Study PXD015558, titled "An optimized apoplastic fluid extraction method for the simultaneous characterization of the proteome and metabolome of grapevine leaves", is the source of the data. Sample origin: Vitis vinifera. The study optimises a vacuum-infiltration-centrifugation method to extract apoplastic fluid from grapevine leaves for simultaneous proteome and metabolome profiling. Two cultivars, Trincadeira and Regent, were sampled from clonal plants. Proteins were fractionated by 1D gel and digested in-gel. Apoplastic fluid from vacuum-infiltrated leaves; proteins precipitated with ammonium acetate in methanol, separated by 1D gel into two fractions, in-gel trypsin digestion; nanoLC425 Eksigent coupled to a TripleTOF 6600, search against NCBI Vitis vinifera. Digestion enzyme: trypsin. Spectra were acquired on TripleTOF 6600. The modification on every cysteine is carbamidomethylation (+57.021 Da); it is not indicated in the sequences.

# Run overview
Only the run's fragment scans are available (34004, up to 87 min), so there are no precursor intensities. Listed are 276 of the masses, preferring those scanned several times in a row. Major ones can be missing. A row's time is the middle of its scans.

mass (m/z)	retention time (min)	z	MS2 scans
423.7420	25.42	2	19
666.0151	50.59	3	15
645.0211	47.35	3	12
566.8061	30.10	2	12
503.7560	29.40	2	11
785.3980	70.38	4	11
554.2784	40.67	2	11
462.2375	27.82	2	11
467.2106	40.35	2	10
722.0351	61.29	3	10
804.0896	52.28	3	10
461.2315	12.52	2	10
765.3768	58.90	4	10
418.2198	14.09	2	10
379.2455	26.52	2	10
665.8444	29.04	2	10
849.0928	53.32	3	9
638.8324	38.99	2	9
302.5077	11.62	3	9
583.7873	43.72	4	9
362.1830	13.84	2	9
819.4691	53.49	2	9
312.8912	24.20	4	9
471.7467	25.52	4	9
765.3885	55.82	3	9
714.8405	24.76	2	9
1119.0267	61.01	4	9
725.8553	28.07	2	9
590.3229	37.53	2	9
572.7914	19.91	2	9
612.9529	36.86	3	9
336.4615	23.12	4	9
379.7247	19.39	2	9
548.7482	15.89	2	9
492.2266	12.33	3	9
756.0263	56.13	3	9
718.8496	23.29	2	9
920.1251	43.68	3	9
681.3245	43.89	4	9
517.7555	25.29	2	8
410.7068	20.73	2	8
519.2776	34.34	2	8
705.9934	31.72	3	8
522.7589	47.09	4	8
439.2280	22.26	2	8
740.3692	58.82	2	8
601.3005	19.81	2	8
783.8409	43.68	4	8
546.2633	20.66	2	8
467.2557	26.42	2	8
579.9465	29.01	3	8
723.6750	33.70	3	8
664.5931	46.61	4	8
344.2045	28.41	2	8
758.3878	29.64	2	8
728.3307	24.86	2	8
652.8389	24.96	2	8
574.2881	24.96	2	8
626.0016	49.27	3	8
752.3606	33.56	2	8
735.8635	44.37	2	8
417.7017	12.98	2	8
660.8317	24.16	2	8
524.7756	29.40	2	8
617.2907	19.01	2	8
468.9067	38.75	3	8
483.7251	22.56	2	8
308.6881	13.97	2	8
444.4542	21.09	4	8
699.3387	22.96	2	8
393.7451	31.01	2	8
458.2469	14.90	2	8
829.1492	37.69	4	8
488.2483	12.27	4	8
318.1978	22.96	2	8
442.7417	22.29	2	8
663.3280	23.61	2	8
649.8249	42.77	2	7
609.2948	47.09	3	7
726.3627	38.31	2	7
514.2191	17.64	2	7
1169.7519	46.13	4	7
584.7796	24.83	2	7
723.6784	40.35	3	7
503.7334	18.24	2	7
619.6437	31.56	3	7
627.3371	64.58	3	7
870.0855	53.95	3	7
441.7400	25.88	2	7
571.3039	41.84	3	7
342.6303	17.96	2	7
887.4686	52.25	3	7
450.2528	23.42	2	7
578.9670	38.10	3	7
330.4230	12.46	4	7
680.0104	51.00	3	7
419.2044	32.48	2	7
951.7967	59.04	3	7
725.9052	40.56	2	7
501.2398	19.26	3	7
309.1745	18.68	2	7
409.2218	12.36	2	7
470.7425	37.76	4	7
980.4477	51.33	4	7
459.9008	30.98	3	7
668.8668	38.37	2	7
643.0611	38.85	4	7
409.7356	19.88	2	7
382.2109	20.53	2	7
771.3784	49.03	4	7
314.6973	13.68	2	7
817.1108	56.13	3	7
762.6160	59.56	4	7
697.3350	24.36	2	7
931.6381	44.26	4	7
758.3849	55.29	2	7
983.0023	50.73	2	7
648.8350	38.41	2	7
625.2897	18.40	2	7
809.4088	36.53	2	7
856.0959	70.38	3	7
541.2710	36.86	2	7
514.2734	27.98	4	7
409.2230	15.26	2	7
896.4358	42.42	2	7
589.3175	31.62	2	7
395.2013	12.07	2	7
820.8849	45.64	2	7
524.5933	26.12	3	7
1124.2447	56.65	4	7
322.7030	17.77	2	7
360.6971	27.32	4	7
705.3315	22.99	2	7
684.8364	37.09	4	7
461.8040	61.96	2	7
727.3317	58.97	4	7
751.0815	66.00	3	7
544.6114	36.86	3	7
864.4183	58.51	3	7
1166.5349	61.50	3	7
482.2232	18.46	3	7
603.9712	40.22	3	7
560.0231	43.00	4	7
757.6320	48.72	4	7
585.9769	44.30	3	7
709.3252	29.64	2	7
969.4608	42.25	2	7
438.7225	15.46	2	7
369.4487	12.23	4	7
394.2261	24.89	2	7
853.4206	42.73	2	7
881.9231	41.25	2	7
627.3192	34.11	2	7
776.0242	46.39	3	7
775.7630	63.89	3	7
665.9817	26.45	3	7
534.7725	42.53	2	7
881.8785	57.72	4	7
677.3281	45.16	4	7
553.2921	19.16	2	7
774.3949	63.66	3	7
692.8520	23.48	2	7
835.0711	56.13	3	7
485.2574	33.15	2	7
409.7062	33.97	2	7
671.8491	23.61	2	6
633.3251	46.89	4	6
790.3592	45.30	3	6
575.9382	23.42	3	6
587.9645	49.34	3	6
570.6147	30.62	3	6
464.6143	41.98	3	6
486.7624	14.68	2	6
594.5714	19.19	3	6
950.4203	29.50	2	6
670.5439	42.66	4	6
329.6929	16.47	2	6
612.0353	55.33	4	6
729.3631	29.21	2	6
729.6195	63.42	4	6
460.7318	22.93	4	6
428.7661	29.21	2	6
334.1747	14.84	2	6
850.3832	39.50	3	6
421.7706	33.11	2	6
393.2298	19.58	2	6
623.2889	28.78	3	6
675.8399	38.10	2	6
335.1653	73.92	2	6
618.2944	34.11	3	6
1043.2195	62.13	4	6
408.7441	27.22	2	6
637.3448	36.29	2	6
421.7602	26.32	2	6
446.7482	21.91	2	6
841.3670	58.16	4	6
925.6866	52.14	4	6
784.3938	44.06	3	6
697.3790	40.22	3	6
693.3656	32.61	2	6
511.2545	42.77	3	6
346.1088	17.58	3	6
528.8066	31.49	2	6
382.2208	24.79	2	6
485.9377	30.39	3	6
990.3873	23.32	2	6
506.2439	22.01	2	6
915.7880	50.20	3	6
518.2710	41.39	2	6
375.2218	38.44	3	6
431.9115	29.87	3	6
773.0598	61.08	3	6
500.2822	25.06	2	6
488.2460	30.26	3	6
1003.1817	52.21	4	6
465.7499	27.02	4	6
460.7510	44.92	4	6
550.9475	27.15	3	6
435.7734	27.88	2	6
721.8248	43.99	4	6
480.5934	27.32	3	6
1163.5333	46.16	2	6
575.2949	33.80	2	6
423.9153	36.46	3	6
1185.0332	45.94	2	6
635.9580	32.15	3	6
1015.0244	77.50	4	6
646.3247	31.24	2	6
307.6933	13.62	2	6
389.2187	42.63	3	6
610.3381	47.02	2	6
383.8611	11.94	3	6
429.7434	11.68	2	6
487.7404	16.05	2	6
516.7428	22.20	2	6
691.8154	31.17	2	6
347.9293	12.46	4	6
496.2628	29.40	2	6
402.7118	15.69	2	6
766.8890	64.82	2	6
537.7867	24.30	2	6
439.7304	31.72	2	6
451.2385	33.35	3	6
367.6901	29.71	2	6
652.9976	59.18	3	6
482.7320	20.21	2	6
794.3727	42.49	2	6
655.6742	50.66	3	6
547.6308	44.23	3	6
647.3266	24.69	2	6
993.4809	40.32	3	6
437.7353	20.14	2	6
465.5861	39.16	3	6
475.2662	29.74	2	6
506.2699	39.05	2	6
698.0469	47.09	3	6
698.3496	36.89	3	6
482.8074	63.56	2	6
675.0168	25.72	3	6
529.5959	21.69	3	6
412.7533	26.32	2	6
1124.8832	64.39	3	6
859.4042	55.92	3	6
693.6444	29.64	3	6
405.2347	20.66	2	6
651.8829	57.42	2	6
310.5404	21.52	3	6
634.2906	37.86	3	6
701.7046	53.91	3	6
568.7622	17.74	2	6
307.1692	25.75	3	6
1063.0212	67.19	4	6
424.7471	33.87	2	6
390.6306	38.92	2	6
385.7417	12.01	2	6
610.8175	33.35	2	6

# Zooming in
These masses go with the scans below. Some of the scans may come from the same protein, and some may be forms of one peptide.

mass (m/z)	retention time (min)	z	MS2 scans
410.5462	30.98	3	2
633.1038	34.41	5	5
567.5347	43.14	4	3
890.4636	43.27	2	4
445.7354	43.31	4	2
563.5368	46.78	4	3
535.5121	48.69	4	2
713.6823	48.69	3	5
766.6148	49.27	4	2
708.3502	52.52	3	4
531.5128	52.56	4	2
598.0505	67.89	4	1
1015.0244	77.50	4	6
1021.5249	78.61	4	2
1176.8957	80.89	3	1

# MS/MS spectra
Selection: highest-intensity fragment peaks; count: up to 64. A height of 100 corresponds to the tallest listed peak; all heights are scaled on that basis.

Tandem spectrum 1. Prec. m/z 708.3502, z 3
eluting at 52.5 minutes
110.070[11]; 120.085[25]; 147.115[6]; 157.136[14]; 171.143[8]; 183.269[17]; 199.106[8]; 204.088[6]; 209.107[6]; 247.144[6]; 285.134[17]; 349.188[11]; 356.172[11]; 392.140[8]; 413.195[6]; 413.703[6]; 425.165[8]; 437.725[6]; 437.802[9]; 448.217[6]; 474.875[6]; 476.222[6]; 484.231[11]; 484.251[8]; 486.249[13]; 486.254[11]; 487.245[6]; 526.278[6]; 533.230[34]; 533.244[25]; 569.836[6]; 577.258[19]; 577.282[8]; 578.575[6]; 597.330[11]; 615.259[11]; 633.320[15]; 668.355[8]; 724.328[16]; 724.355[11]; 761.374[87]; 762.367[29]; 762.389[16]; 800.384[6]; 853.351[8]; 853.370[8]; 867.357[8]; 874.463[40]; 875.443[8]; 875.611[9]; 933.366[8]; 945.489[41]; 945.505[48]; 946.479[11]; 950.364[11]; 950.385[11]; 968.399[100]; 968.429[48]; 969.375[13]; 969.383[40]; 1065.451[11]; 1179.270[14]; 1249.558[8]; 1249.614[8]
Top hit: TPTNYFEDPIAIGAFHAMK (confidence 98%)
Identified fragments: H immonium = 110.07, y1+ = 147.12, b2+ = 199.11, internal HA = 209.11, internal FH = 285.13, y3+ = 349.19, internal AFH = 356.17, internal FED = 392.14, internal GAFH = 413.20, y8++ = 437.73, y4+ = 486.25, y4+ 13C = 487.25, b5+ = 577.26, y5+ = 633.32, b6+ = 724.33, y7+ = 761.37, y7+ 13C = 762.37, y7+ 13C = 762.39, b7+ = 853.37, y8+ = 874.46, y9+ = 945.51, b8-H2O+ = 950.39, b8+ = 968.40, b9+ = 1065.45, b11+ = 1249.56

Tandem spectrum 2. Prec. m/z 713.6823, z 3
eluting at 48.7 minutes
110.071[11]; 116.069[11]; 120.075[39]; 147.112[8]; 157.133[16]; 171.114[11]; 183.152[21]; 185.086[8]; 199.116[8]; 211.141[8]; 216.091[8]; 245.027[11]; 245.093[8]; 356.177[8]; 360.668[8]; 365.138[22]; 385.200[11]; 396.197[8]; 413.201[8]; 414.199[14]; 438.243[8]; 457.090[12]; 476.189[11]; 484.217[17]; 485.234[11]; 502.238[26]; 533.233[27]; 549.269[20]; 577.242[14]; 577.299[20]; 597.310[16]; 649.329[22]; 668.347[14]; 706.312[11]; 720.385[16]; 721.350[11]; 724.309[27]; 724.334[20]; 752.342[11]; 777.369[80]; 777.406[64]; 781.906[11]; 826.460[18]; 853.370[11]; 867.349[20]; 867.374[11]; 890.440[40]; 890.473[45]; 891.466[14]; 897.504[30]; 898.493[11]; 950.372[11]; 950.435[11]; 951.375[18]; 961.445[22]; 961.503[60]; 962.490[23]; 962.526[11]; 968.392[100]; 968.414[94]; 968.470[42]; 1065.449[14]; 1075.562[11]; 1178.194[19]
Relative to scan 1, this peptide measures about 16.00 Da heavier. Recurring here: scan 1's b6+, b7+, b8+, b9+ and y1+. Shifted by that mass: scan 1's y4+ to 502.24, y5+ to 649.33, y7+ to 777.37, y8+ to 890.44, y9+ to 961.50.
Top hit: TPTNYFEDPIAIGAFHAM[+15.9949]K (confidence 98%)
Identified fragments: H immonium = 110.07, y1+ = 147.11, a2+ = 171.11, y6++ = 360.67, b4-H2O+ = 396.20, b4+ = 414.20, y4-CH4SO+ = 438.24, y4-NH3+ = 485.23, y4+ = 502.24, a5+ = 549.27, b5+ = 577.24, y5+ = 649.33, b6-H2O+ = 706.31, b6+ = 724.33, y7+ = 777.37, y14++ = 781.91, y8-CH4SO+ = 826.46, b7+ = 853.37, y8+ = 890.44, b8-H2O+ = 950.37, b8-NH3+ = 951.38, y9+ = 961.50, b8+ = 968.39, b9+ = 1065.45

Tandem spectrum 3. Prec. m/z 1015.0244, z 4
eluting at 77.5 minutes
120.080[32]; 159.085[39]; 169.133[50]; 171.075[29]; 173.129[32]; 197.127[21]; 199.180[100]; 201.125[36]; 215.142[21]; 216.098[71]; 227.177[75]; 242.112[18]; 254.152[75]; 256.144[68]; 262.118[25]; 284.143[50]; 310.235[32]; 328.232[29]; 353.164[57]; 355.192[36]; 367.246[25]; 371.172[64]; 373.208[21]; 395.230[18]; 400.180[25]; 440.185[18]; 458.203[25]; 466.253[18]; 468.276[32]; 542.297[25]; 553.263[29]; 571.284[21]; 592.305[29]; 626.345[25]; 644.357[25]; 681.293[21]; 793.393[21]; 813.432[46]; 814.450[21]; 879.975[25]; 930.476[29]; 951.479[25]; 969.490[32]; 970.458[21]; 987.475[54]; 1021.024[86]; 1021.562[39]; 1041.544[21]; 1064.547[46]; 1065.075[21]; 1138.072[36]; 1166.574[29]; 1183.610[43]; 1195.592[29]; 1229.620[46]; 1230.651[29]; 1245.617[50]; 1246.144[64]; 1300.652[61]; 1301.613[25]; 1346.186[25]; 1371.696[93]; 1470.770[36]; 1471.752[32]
Top hit: ILTSASAGNDGPVLASITNFSPWSLSVAASTIDRDFFTK (confidence 90%)
Identified fragments: F immonium = 120.08, internal PV-CO = 169.13, internal SI-CO = 173.13, internal PV = 197.13, a2+ = 199.18, internal SI = 201.13, internal LT = 215.14, internal TN = 216.10, b2+ = 227.18, internal GPV = 254.15, internal PW-CO = 256.14, internal NF = 262.12, internal PW = 284.14, b3+ = 328.23, internal SPW-H2O = 353.16, internal SPW = 371.17, internal LTSA = 373.21, y3+ = 395.23, internal SPWS = 458.20, b5-H2O+ = 468.28, y4+ = 542.30, internal PWSLS = 571.28, b7-H2O+ = 626.35, b7+ = 644.36, y6+ = 813.43, b10+ = 930.48, b11-H2O+ = 969.49, b11-NH3+ = 970.46, b11+ = 987.48, y18++ = 1021.02, y8+ = 1041.54, y19++ = 1064.55, y20++ = 1138.07, b13-NH3+ = 1166.57, b13+ = 1183.61, y10+ = 1229.62, y22++ = 1245.62, y11+ = 1300.65, y12+ = 1371.70, y13+ = 1470.77, y13+ 13C = 1471.75

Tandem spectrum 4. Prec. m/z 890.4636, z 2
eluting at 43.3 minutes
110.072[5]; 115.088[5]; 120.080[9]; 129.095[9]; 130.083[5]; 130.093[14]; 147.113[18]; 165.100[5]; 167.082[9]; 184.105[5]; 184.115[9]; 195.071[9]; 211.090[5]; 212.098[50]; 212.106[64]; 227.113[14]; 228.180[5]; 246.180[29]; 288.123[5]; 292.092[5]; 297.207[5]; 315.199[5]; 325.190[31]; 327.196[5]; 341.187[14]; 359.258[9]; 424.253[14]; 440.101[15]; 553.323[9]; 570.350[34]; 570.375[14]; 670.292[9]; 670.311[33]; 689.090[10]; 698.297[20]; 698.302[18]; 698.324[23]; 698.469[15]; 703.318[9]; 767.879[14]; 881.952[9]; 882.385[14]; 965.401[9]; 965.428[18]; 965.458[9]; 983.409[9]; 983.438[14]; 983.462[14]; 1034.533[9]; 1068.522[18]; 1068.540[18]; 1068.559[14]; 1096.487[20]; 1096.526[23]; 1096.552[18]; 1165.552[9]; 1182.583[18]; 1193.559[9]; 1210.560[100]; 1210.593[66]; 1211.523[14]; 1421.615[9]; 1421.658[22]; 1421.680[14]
Top hit: SRFCFPSTLNPNLVK (confidence 99%)
Identified fragments: F immonium = 120.08, y1-NH3+ = 130.08, y1+ = 147.11, b2-NH3+ = 227.11, y2+ = 246.18, internal LNP = 325.19, internal NLV = 327.20, y3+ = 359.26, internal PNLV = 424.25, y5-NH3+ = 553.32, y5+ = 570.35, a5+ = 670.31, b5+ = 698.30, b13++ = 767.88, prec-NH3++ = 881.95, b7+ = 882.39, b8-H2O+ = 965.43, b8+ = 983.44, a9+ = 1068.52, b9+ = 1096.53, a10+ = 1182.58, b10-NH3+ = 1193.56, b10+ = 1210.56, b12+ = 1421.66

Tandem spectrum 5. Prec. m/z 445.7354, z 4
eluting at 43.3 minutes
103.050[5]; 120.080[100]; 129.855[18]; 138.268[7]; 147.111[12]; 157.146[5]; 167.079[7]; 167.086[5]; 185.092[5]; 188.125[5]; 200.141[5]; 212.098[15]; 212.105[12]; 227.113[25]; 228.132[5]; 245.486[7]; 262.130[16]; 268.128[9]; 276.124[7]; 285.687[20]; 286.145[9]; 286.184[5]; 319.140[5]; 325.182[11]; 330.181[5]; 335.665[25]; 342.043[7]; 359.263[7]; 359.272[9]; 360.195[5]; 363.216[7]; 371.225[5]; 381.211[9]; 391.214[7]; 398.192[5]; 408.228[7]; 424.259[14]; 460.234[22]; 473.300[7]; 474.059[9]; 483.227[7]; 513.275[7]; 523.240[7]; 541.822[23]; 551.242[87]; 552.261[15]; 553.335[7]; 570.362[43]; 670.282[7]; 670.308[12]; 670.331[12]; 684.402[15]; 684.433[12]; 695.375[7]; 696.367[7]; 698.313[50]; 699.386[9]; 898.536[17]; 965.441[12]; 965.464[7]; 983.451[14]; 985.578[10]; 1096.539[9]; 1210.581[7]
Same neutral mass as scan 4, at another charge and at about the same time. Recurring here: that scan's b5+, b8+, b9+, b10+, y1+, y3+ and y5+.
Top hit: SRFCFPSTLNPNLVK (confidence 99%)
Identified fragments: F immonium = 120.08, y1+ = 147.11, internal PS-H2O = 167.09, internal PS = 185.09, internal LN-CO = 200.14, internal NP = 212.11, b2-NH3+ = 227.11, internal LN = 228.13, internal PST-H2O = 268.13, b4++ = 276.12, y5++ = 285.69, internal PST = 286.15, y5++ 13C = 286.18, y3+ = 359.26, a3+ = 363.22, b3+ = 391.21, b6++ = 398.19, internal PNLV = 424.26, y4+ = 473.30, b8-H2O++ = 483.23, internal PSTLN = 513.28, y10++ = 541.82, b4+ = 551.24, y5-NH3+ = 553.34, y5+ = 570.36, y6+ = 684.40, y12++ = 695.38, b5+ = 698.31, y8+ = 898.54, b8-H2O+ = 965.44, b8+ = 983.45, y9+ = 985.58, b9+ = 1096.54, b10+ = 1210.58

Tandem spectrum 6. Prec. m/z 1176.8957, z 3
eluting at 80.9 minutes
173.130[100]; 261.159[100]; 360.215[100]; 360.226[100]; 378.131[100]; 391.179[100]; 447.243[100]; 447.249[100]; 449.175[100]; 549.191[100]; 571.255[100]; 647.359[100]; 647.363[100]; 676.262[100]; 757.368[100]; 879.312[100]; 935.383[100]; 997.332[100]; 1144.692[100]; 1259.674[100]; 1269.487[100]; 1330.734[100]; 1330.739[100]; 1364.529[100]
Top hit: ICWSDGCFGADILAAFDDAIADGVDIISISVGGK (confidence 90%)
Identified fragments: y3+ = 261.16, y4+ = 360.23, internal FDD = 378.13, y5+ = 447.25, internal AFDD = 449.18, y7+ = 647.36, b7+ = 879.31, y12+ = 1144.69, y13+ = 1259.67, b11+ = 1269.49, y14+ = 1330.73, b12-H2O+ = 1364.53

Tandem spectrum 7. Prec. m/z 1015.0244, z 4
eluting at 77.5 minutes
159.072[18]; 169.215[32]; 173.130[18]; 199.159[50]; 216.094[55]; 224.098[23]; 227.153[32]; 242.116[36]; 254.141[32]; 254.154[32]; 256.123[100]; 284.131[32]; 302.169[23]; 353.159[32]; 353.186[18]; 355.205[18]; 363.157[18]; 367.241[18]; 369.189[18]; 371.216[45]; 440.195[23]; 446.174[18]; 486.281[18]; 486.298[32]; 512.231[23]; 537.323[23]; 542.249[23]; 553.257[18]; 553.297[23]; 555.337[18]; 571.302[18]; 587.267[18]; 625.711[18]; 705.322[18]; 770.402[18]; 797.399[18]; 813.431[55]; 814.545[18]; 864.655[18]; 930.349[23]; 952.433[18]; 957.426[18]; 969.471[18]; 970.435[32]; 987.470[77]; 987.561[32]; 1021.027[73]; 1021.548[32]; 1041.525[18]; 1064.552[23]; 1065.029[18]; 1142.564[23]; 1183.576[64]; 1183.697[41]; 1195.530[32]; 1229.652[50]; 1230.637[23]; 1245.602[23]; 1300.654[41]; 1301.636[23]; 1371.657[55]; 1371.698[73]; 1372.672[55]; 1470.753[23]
Same precursor as scan 3 and at about the same time. Shared peaks include scan 3's y6+, y8+, y11+, y12+, y13+, y18++, y19++ and y22++.
Top hit: ILTSASAGNDGPVLASITNFSPWSLSVAASTIDRDFFTK (confidence 90%)
Identified fragments: internal SAG = 216.09, internal GPV = 254.15, internal LTS = 302.17, internal GPVL = 367.24, b5+ = 486.30, y14-H2O++ = 770.40, b9-H2O+ = 797.40, y6+ = 813.43, b11-H2O+ = 969.47, b11-NH3+ = 970.44, b11+ = 987.47, y18++ = 1021.03, y8+ = 1041.53, y19++ = 1064.55, y9+ = 1142.56, b13+ = 1183.58, y10+ = 1229.65, y10+ 13C = 1230.64, y22++ = 1245.60, y11+ = 1300.65, y11+ 13C = 1301.64, y12+ = 1371.70, y25-NH3++ = 1372.67, y13+ = 1470.75

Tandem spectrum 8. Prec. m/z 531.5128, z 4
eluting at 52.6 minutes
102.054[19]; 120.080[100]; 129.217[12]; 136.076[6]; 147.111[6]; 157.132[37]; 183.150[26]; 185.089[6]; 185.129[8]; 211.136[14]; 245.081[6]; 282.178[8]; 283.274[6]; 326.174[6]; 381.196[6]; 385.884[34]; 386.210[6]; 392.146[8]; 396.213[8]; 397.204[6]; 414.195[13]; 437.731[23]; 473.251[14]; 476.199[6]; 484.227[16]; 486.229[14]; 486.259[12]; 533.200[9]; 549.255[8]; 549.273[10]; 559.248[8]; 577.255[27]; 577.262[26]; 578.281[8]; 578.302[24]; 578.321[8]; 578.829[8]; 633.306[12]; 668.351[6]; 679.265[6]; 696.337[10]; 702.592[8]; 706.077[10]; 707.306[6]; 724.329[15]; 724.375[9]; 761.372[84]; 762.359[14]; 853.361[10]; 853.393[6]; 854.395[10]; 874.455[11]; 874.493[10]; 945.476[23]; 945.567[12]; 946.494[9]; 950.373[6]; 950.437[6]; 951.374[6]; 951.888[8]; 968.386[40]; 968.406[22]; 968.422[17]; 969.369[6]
The same neutral mass as scan 1, in a different charge state and at about the same time. Recurring here: that scan's b7+, b8+, y1+, y4+, y5+, y7+, y8+ and y8++.
Top hit: TPTNYFEDPIAIGAFHAMK (confidence 99%)
Identified fragments: E immonium = 102.05, F immonium = 120.08, Y immonium = 136.08, y1+ = 147.11, internal IA-CO = 157.13, internal IA = 185.13, internal PIA = 282.18, internal DPI = 326.17, y7++ = 381.20, y11+++ = 385.88, internal FED = 392.15, internal DPIA = 397.20, b4+ = 414.20, y8++ = 437.73, y9++ = 473.25, y4+ = 486.26, b5-H2O+ = 559.25, b5+ = 577.26, y11++ = 578.32, y11++ 13C = 578.83, y5+ = 633.31, a6+ = 696.34, b6-NH3+ = 707.31, b6+ = 724.33, y7+ = 761.37, b7+ = 853.36, y8+ = 874.46, y9+ = 945.48, y9+ 13C = 946.49, b8-H2O+ = 950.37, b8-NH3+ = 951.37, b8+ = 968.41

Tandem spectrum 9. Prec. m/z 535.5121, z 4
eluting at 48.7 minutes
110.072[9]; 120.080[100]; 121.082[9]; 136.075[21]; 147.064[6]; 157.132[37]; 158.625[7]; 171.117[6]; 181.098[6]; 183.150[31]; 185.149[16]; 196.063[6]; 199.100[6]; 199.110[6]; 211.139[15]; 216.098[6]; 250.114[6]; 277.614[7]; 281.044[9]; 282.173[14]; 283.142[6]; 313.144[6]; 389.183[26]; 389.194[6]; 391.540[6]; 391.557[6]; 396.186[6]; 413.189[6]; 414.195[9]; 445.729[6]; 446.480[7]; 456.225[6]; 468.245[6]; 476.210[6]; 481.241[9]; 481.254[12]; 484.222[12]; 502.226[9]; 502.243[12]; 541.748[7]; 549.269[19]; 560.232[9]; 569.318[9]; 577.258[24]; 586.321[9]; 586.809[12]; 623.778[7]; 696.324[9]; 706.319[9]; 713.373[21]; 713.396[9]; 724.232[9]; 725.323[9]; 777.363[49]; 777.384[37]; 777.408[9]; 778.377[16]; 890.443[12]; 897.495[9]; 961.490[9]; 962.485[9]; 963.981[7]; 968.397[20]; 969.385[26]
The same neutral mass as scan 2, in a different charge state and at about the same time. Recurring here: scan 2's b4+, b8+, y4+, y7+, y8+ and y9+.
Top hit: TPTNYFEDPIAIGAFHAM[+15.9949]K (confidence 90%)
Identified fragments: H immonium = 110.07, F immonium = 120.08, F immonium 13C = 121.08, Y immonium = 136.08, a2+ = 171.12, b2-H2O+ = 181.10, b2+ = 199.11, internal TN = 216.10, internal PTN = 313.14, y7++ = 389.19, b4-H2O+ = 396.19, internal GAFH = 413.19, b4+ = 414.20, y8++ = 445.73, internal PTNY = 476.21, y9++ = 481.25, y4+ = 502.24, a5+ = 549.27, b5-NH3+ = 560.23, b5+ = 577.26, y11++ = 586.32, b6-H2O+ = 706.32, y7-CH4SO+ = 713.37, y7+ = 777.36, y7+ 13C = 778.38, y8+ = 890.44, y9-CH4SO+ = 897.50, y9+ = 961.49, y9+ 13C = 962.49, b8+ = 968.40

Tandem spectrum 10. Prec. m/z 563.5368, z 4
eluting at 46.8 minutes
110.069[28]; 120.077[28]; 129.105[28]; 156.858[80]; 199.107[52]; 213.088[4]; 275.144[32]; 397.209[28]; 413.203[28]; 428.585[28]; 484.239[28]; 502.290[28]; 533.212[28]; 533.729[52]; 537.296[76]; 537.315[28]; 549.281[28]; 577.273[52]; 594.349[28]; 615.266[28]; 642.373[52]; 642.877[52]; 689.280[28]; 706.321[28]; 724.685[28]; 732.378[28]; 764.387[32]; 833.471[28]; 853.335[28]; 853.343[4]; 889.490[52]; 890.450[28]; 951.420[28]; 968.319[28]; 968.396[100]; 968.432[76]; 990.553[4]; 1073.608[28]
Compared with scan 1, this peptide measures about 128.09 Da heavier. The peaks in common include that scan's b2+, b5+ and b8+. Moved by the same mass: scan 1's y9+ to 1073.61 (y10+ here).
Top hit: TPTNYFEDPIAIGAFHAMKK (confidence 90%)
Identified fragments: H immonium = 110.07, y1-H2O+ = 129.11, b2+ = 199.11, internal DPIA = 397.21, y12+++ = 428.59, y10++ = 537.30, b5+ = 577.27, y12++ = 642.37, y12++ 13C = 642.88, b6-H2O+ = 706.32, y14++ = 764.39, b7+ = 853.34, y8+ = 889.49, b8+ = 968.40, y10+ = 1073.61

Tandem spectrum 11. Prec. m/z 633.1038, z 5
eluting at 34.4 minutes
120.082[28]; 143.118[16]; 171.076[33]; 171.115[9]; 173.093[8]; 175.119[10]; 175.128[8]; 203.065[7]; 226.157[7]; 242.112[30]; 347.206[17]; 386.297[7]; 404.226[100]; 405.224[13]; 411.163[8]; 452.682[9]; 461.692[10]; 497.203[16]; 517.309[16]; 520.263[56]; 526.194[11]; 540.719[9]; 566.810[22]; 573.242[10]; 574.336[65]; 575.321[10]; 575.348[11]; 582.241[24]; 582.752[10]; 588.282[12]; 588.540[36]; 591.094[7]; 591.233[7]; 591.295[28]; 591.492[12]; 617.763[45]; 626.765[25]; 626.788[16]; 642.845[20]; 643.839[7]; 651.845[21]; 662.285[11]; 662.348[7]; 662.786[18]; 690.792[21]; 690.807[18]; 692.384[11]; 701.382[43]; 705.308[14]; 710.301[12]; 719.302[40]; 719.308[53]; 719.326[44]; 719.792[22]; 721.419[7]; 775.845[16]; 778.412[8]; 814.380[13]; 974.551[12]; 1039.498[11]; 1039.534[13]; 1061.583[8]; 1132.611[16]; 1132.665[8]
Top hit: DSEGHGTHTASTAAGGLVSMASLMGFGLGTARGG (confidence 85%); something unlisted (confidence 15%)
Identified fragments: F immonium = 120.08, b2+ = 203.07, b8++ = 411.16, b9-H2O++ = 452.68, b9++ = 461.69, b10++ = 497.20, b5+ = 526.19, b11++ = 540.72, b12-H2O++ = 582.24, b12-H2O++ 13C = 582.75, b12++ = 591.23, b13-H2O++ = 617.76, b13++ = 626.77, b14++ = 662.29, b14++ 13C = 662.79, b15++ = 690.79, b16-H2O++ = 710.30, b16++ = 719.30, b16++ 13C = 719.79, b17++ = 775.85

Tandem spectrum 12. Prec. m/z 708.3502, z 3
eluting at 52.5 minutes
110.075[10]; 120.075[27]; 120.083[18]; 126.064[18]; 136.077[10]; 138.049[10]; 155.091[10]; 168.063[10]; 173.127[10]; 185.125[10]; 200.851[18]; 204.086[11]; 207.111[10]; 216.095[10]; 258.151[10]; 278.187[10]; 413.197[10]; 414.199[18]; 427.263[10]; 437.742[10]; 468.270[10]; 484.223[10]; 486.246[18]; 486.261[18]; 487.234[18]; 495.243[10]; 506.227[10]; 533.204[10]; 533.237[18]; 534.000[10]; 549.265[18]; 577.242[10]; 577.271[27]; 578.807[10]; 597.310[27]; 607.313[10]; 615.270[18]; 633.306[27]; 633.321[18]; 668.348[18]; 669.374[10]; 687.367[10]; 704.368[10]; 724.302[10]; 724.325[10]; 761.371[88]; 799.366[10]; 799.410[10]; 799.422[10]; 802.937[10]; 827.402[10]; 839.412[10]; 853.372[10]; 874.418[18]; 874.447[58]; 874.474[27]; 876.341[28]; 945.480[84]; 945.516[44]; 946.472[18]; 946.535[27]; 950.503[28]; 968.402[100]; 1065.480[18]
The same precursor as scan 1 and at about the same time. Shared peaks include that scan's b5+, b6+, b7+, b8+, y4+, y5+, y7+ and y8+.
Top hit: TPTNYFEDPIAIGAFHAMK (confidence 99%)
Identified fragments: F immonium = 120.08, Y immonium = 136.08, internal IA = 185.13, internal TN = 216.10, internal GAFH = 413.20, b4+ = 414.20, y8++ = 437.74, y4+ = 486.25, a5+ = 549.27, b5+ = 577.27, y5+ = 633.32, y6+ = 704.37, b6+ = 724.33, y7+ = 761.37, b7+ = 853.37, y8+ = 874.45, y9+ = 945.48, y9+ 13C = 946.47, b8+ = 968.40, b9+ = 1065.48

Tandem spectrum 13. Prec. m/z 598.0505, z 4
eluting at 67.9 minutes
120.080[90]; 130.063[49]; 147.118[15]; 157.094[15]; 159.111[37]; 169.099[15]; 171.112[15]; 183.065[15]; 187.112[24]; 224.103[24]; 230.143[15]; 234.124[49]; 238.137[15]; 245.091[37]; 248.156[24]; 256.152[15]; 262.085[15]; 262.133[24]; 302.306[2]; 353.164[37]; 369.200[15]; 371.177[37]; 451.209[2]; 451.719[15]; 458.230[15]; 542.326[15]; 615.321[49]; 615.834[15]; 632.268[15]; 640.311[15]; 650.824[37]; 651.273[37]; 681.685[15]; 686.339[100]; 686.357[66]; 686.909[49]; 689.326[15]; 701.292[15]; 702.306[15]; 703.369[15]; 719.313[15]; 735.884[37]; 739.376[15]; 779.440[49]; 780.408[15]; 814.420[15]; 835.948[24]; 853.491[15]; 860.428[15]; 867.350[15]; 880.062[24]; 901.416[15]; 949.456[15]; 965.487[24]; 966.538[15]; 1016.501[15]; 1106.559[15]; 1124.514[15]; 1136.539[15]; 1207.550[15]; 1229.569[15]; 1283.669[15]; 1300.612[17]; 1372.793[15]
Top hit: NFSPWSLSVAASTIDRDFFTK (confidence 90%)
Identified fragments: F immonium = 120.08, y1+ = 147.12, y2-H2O+ = 230.14, a2+ = 234.12, b2-NH3+ = 245.09, y2+ = 248.16, y10++ = 615.32, y10++ 13C = 615.83, b5+ = 632.27, y5-NH3+ = 640.31, y11++ = 650.82, y12++ = 686.36, b6-H2O+ = 701.29, b6-NH3+ = 702.31, b6+ = 719.31, y13++ = 735.88, b7-H2O+ = 814.42, y15++ = 835.95, b8-H2O+ = 901.42, y10+ = 1229.57, y11-NH3+ = 1283.67, y11+ = 1300.61

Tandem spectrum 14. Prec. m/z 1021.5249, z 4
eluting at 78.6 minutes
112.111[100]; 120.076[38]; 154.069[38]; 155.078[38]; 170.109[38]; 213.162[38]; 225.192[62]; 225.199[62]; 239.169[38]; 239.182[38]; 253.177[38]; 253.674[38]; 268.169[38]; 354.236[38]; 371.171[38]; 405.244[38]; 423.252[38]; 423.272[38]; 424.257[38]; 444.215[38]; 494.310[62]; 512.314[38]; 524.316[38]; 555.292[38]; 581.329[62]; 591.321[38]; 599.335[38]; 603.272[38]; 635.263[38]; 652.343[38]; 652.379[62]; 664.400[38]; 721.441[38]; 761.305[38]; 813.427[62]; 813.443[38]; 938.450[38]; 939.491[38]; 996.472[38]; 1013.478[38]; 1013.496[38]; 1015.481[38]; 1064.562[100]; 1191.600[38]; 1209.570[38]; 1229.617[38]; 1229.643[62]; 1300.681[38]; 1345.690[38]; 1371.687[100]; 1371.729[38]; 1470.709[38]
Top hit: [+26.0157]-ILTSASAGNDGPVLASITNFSPWSLSVAASTIDRDFFTK (confidence 35%); something unlisted (confidence 65%)
Identified fragments: a1+ = 112.11, internal VL = 213.16, a2+ = 225.20, b3+ = 354.24, internal SPW = 371.17, b4-H2O+ = 423.25, b5-H2O+ = 494.31, b5+ = 512.31, b6-H2O+ = 581.33, b6+ = 599.34, b7-H2O+ = 652.38, y6+ = 813.43, b10-H2O+ = 938.45, b11-NH3+ = 996.47, b11+ = 1013.50, y19++ = 1064.56, b13-H2O+ = 1191.60, b13+ = 1209.57, y10+ = 1229.62, y11+ = 1300.68, y24++ = 1345.69, y12+ = 1371.69, y13+ = 1470.71

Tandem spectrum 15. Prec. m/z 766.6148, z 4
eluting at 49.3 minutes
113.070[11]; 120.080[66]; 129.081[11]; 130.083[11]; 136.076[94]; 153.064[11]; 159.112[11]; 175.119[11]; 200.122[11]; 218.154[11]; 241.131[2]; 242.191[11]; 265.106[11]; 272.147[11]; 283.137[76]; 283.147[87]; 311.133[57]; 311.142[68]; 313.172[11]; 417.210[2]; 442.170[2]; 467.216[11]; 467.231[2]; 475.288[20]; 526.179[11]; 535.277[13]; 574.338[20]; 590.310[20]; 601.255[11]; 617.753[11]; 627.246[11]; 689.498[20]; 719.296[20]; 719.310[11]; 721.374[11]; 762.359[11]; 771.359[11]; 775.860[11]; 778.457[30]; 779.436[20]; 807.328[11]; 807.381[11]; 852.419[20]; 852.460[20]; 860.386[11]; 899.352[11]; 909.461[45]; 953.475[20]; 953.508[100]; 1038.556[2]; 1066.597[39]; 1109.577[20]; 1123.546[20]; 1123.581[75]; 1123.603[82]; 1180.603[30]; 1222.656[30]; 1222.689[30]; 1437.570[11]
Top hit: DSEGHGTHTASTAAGGLVSM[+15.9949]ASLMGFGLGTAR (confidence 90%)
Identified fragments: F immonium = 120.08, y1+ = 175.12, b5+ = 526.18, y6+ = 574.34, b13-H2O++ = 617.75, b16++ = 719.31, y7+ = 721.37, prec-NH3++++ = 762.36, b17++ = 775.86, y9+ = 909.46, y11+ = 1109.58, y12+ = 1180.60, b16+ = 1437.57

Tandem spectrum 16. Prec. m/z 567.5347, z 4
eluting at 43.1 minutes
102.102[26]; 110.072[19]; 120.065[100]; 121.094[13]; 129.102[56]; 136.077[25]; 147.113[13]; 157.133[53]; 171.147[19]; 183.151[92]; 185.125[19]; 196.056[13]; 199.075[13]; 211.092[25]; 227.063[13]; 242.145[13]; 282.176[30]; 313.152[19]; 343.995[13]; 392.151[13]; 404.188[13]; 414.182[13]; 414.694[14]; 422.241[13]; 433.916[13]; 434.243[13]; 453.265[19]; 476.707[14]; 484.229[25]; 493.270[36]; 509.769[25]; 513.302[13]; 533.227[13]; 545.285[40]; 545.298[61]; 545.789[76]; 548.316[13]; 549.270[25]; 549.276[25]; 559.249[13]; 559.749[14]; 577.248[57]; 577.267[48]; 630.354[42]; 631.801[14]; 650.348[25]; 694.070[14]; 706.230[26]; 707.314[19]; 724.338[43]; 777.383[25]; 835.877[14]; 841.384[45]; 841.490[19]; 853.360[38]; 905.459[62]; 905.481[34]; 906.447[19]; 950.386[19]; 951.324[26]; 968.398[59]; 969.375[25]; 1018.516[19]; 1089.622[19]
Compared with scan 10, the neutral mass is about 15.99 Da heavier. The peaks in common include that scan's b5+, b7+ and b8+. Shifted by that mass, divided by the ion's charge: scan 10's y10+ to 1089.62, y10++ to 545.30, y12+++ to 433.92.
Top hit: TPTNYFEDPIAIGAFHAM[+15.9949]KK (confidence 99%)
Identified fragments: H immonium = 110.07, y1-H2O+ = 129.10, Y immonium = 136.08, y1+ = 147.11, internal AIG = 242.15, internal PIA = 282.18, internal PTN = 313.15, b4+ = 414.18, y3+ = 422.24, y12+++ = 433.92, y12+++ 13C = 434.24, internal HAM[+15.9949]K = 484.23, y4+ = 493.27, y9++ = 509.77, y10-CH4SO++ = 513.30, y10++ = 545.30, a5+ = 549.27, b5-H2O+ = 559.25, b5+ = 577.27, y5+ = 630.35, y12++ = 650.35, b6-NH3+ = 707.31, b6+ = 724.34, y6+ = 777.38, b7+ = 853.36, y8+ = 905.46, y8+ 13C = 906.45, b8-H2O+ = 950.39, b8+ = 968.40, y9+ = 1018.52, y10+ = 1089.62

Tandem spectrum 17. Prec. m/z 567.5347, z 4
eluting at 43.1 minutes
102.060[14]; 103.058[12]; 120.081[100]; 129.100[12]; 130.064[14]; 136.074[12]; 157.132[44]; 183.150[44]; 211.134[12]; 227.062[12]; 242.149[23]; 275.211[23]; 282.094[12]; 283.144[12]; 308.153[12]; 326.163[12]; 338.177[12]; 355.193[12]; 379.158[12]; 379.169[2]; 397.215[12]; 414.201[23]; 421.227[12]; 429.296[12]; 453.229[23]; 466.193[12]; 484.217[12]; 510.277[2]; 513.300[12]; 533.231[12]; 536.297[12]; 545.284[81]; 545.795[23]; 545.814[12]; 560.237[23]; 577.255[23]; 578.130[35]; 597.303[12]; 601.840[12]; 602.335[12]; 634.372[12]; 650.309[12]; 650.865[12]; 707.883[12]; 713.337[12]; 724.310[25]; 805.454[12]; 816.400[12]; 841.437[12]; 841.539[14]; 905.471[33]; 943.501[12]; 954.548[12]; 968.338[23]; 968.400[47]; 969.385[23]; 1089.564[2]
The same precursor as scan 16 and at about the same time. Recurring here: scan 16's b5+, b8+, y8+ and y10++.
Top hit: TPTNYFEDPIAIGAFHAM[+15.9949]KK (confidence 90%)
Identified fragments: F immonium = 120.08, y1-H2O+ = 129.10, Y immonium = 136.07, internal AIG = 242.15, y2+ = 275.21, internal TNY = 379.16, internal DPIA = 397.22, b4+ = 414.20, y8++ = 453.23, y10-CH4SO++ = 513.30, y10++ = 545.28, y10++ 13C = 545.80, b5-NH3+ = 560.24, b5+ = 577.26, y11++ = 601.84, y11++ 13C = 602.34, y13++ = 707.88, b6+ = 724.31, y8+ = 905.47, y9-CH4SO+ = 954.55, b8+ = 968.40, y10+ = 1089.56

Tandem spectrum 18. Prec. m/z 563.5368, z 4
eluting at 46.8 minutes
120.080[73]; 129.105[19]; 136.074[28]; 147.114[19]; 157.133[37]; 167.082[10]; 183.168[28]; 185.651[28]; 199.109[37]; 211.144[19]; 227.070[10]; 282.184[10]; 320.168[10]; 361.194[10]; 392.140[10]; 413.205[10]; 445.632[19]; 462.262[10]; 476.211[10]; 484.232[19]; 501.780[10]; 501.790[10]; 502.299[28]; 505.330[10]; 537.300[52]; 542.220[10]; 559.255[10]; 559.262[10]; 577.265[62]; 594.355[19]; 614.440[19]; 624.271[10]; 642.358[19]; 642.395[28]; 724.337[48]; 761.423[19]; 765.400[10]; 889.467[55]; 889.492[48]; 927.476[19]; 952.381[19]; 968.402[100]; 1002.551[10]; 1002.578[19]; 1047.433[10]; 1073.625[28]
The same precursor as scan 10 and at about the same time. Shared peaks include that scan's b2+, b5+, b8+, y10+, y10++ and y12++.
Top hit: TPTNYFEDPIAIGAFHAMKK (confidence 90%)
Identified fragments: F immonium = 120.08, y1-H2O+ = 129.11, Y immonium = 136.07, y1+ = 147.11, b2+ = 199.11, internal PI = 211.14, internal PIA = 282.18, internal PTNY = 476.21, y9++ = 501.78, y10++ = 537.30, b5-H2O+ = 559.26, prec-NH3++++ = 559.26, b5+ = 577.27, y12++ = 642.36, b6+ = 724.34, y6+ = 761.42, y8+ = 889.47, b8+ = 968.40, y9+ = 1002.55, b9-H2O+ = 1047.43, y10+ = 1073.63

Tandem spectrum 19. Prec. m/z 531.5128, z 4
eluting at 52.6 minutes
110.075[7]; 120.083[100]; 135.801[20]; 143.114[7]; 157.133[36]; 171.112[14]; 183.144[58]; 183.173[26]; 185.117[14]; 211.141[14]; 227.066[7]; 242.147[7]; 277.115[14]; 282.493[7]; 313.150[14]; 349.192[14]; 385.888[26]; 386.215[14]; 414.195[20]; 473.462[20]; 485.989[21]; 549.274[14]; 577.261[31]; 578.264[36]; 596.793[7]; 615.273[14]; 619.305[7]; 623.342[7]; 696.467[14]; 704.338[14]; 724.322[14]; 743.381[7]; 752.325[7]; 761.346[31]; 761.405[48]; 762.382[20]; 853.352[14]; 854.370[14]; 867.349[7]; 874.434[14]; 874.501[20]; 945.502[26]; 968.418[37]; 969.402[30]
Same precursor as scan 8 and at about the same time. Recurring here: that scan's b4+, b5+, b6+, b7+, b8+ and y11+++.
Top hit: TPTNYFEDPIAIGAFHAMK (confidence 99%)
Identified fragments: F immonium = 120.08, a2+ = 171.11, internal PI = 211.14, internal AIG = 242.15, internal FE = 277.12, internal PTN = 313.15, y3+ = 349.19, y11+++ = 385.89, b4+ = 414.20, a5+ = 549.27, b5+ = 577.26, y6+ = 704.34, b6+ = 724.32, internal PTNYFE = 752.33, y7+ = 761.41, b7+ = 853.35, b7+ 13C = 854.37, y8+ = 874.43, y9+ = 945.50, b8+ = 968.42

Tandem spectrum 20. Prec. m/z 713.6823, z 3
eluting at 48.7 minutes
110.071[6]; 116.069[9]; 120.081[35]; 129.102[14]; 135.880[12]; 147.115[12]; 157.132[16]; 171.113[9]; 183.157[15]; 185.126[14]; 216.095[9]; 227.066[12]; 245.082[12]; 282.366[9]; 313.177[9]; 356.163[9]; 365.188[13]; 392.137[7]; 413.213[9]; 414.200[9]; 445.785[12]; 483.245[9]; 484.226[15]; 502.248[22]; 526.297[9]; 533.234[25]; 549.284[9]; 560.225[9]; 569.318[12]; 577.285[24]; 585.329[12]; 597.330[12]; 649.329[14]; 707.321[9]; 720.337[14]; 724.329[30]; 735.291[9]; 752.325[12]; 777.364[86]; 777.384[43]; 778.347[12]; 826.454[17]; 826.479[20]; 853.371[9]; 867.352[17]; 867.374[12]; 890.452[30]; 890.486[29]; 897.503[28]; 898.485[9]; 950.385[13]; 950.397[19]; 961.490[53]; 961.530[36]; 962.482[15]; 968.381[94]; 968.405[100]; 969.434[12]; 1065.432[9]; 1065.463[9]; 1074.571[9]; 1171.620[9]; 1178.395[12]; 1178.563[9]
Same precursor as scan 2 and at about the same time. The peaks in common include scan 2's b8+, b9+, y1+, y4+, y5+, y7+, y8+ and y9+.
Top hit: TPTNYFEDPIAIGAFHAM[+15.9949]K (confidence 98%)
Identified fragments: H immonium = 110.07, F immonium = 120.08, y1-H2O+ = 129.10, y1+ = 147.12, internal IA-CO = 157.13, a2+ = 171.11, internal IA = 185.13, internal TN = 216.10, internal ED-H2O = 227.07, internal ED = 245.08, y3+ = 365.19, b4+ = 414.20, y4+ = 502.25, b5-NH3+ = 560.23, y5+ = 649.33, b6-NH3+ = 707.32, y6+ = 720.34, b6+ = 724.33, internal PTNYFE = 752.33, y7+ = 777.36, y8-CH4SO+ = 826.45, b7+ = 853.37, y8+ = 890.45, y9-CH4SO+ = 897.50, b8-H2O+ = 950.39, y9+ = 961.49, y17-NH3++ = 962.48, b8+ = 968.41, b9+ = 1065.46, y10+ = 1074.57, y11+ = 1171.62, b10+ = 1178.56

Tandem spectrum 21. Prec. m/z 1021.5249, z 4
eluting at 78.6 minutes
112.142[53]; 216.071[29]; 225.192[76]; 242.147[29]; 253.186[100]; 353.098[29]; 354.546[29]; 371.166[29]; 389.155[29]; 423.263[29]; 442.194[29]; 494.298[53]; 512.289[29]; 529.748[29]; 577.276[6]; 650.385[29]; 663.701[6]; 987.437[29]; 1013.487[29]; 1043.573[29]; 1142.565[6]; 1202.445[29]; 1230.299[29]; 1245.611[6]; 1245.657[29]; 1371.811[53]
Top hit: [+26.0157]-ILTSASAGNDGPVLASITNFSPWSLSVAASTIDRDFFTK (confidence 40%); something unlisted (confidence 60%)
Identified fragments: a2+ = 225.19, internal VAA = 242.15, b2+ = 253.19, internal SPW = 371.17, b4-H2O+ = 423.26, b5-H2O+ = 494.30, b5+ = 512.29, b11+ = 1013.49, y9+ = 1142.57, y22++ = 1245.61

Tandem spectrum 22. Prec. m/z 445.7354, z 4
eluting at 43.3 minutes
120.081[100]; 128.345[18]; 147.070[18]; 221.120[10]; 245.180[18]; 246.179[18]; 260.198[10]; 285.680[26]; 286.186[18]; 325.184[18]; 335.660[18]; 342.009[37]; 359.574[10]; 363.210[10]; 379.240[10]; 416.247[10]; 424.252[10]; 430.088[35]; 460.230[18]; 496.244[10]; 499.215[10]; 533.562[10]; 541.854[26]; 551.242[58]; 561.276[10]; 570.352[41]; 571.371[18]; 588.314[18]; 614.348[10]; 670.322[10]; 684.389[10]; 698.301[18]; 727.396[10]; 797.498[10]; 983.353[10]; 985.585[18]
The same precursor as scan 5 and at about the same time. Shared peaks include that scan's b4+, b5+, y5+, y5++, y6+ and y9+.
Top hit: SRFCFPSTLNPNLVK (confidence 99%)
Identified fragments: F immonium = 120.08, y2+ = 246.18, y5++ = 285.68, y5++ 13C = 286.19, internal LNP = 325.18, a3+ = 363.21, internal PNLV = 424.25, b4+ = 551.24, y5+ = 570.35, y6+ = 684.39, b5+ = 698.30, y7+ = 797.50, y9+ = 985.59

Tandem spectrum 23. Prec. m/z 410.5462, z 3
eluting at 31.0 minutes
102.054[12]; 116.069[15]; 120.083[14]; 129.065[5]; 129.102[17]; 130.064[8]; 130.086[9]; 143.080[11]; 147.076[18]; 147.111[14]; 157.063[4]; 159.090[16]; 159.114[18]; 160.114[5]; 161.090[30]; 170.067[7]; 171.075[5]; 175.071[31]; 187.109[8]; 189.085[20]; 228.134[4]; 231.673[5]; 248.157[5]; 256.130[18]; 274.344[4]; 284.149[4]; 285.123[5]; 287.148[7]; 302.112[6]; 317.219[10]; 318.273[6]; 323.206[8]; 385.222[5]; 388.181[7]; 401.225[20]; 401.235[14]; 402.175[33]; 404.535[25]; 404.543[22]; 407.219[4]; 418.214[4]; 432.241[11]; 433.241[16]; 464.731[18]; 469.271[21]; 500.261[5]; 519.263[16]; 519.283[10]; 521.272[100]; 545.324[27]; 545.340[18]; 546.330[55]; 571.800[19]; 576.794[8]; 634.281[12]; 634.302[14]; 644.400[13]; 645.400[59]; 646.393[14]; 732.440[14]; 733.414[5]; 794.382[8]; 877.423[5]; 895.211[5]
Top hit: STIDRDFFTK (confidence 99%)
Identified fragments: y2-NH3++ = 116.07, F immonium = 120.08, y1-H2O+ = 129.10, y1-NH3+ = 130.09, y1+ = 147.11, a2+ = 161.09, b2-H2O+ = 171.08, b2+ = 189.09, y2+ = 248.16, b5++ = 287.15, internal IDR = 385.22, prec-H2O+++ = 404.54, y6++ = 407.22, b7++ = 418.21, y7++ = 464.73, y8++ = 521.27, y9++ = 571.80

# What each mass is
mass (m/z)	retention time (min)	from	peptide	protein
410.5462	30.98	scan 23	STIDRDFFTK	Cucumisin (F6HNS9)
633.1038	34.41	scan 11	DSEGHGTHTASTAAGGLVSMASLMGFGLGTARGG	Cucumisin (F6HNS9)
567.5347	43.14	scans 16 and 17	TPTNYFEDPIAIGAFHAM[+15.9949]KK	Cucumisin (F6HNS9)
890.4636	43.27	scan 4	SRFCFPSTLNPNLVK	Cucumisin (F6HNS9)
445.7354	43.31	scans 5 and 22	SRFCFPSTLNPNLVK	Cucumisin (F6HNS9)
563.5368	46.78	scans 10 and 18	TPTNYFEDPIAIGAFHAMKK	Cucumisin (F6HNS9)
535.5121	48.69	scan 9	TPTNYFEDPIAIGAFHAM[+15.9949]K	Cucumisin (F6HNS9)
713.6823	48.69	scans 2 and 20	TPTNYFEDPIAIGAFHAM[+15.9949]K	Cucumisin (F6HNS9)
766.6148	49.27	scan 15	DSEGHGTHTASTAAGGLVSM[+15.9949]ASLMGFGLGTAR	Cucumisin (F6HNS9)
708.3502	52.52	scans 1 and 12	TPTNYFEDPIAIGAFHAMK	Cucumisin (F6HNS9)
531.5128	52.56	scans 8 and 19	TPTNYFEDPIAIGAFHAMK	Cucumisin (F6HNS9)
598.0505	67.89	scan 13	NFSPWSLSVAASTIDRDFFTK	Cucumisin (F6HNS9)
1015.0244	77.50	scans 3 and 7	ILTSASAGNDGPVLASITNFSPWSLSVAASTIDRDFFTK	Cucumisin (F6HNS9)
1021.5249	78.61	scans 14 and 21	[+26.0157]-ILTSASAGNDGPVLASITNFSPWSLSVAASTIDRDFFTK (only a guess)	Cucumisin (F6HNS9), if the peptide is right
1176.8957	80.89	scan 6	ICWSDGCFGADILAAFDDAIADGVDIISISVGGK	Cucumisin (F6HNS9)

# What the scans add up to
- Scans 1, 2, 3, 4, 5, 6, 7, 8, 9, 10, 11, 12, 13, 15, 16, 17, 18, 19, 20, 22 and 23: 9 peptides of Cucumisin (VIT_13s0019g02490, F6HNS9). These scans cover residues 202-235, 246-299, 301-339 and 382-396 of its 1485 residues. Scans 14 and 21 may belong here too.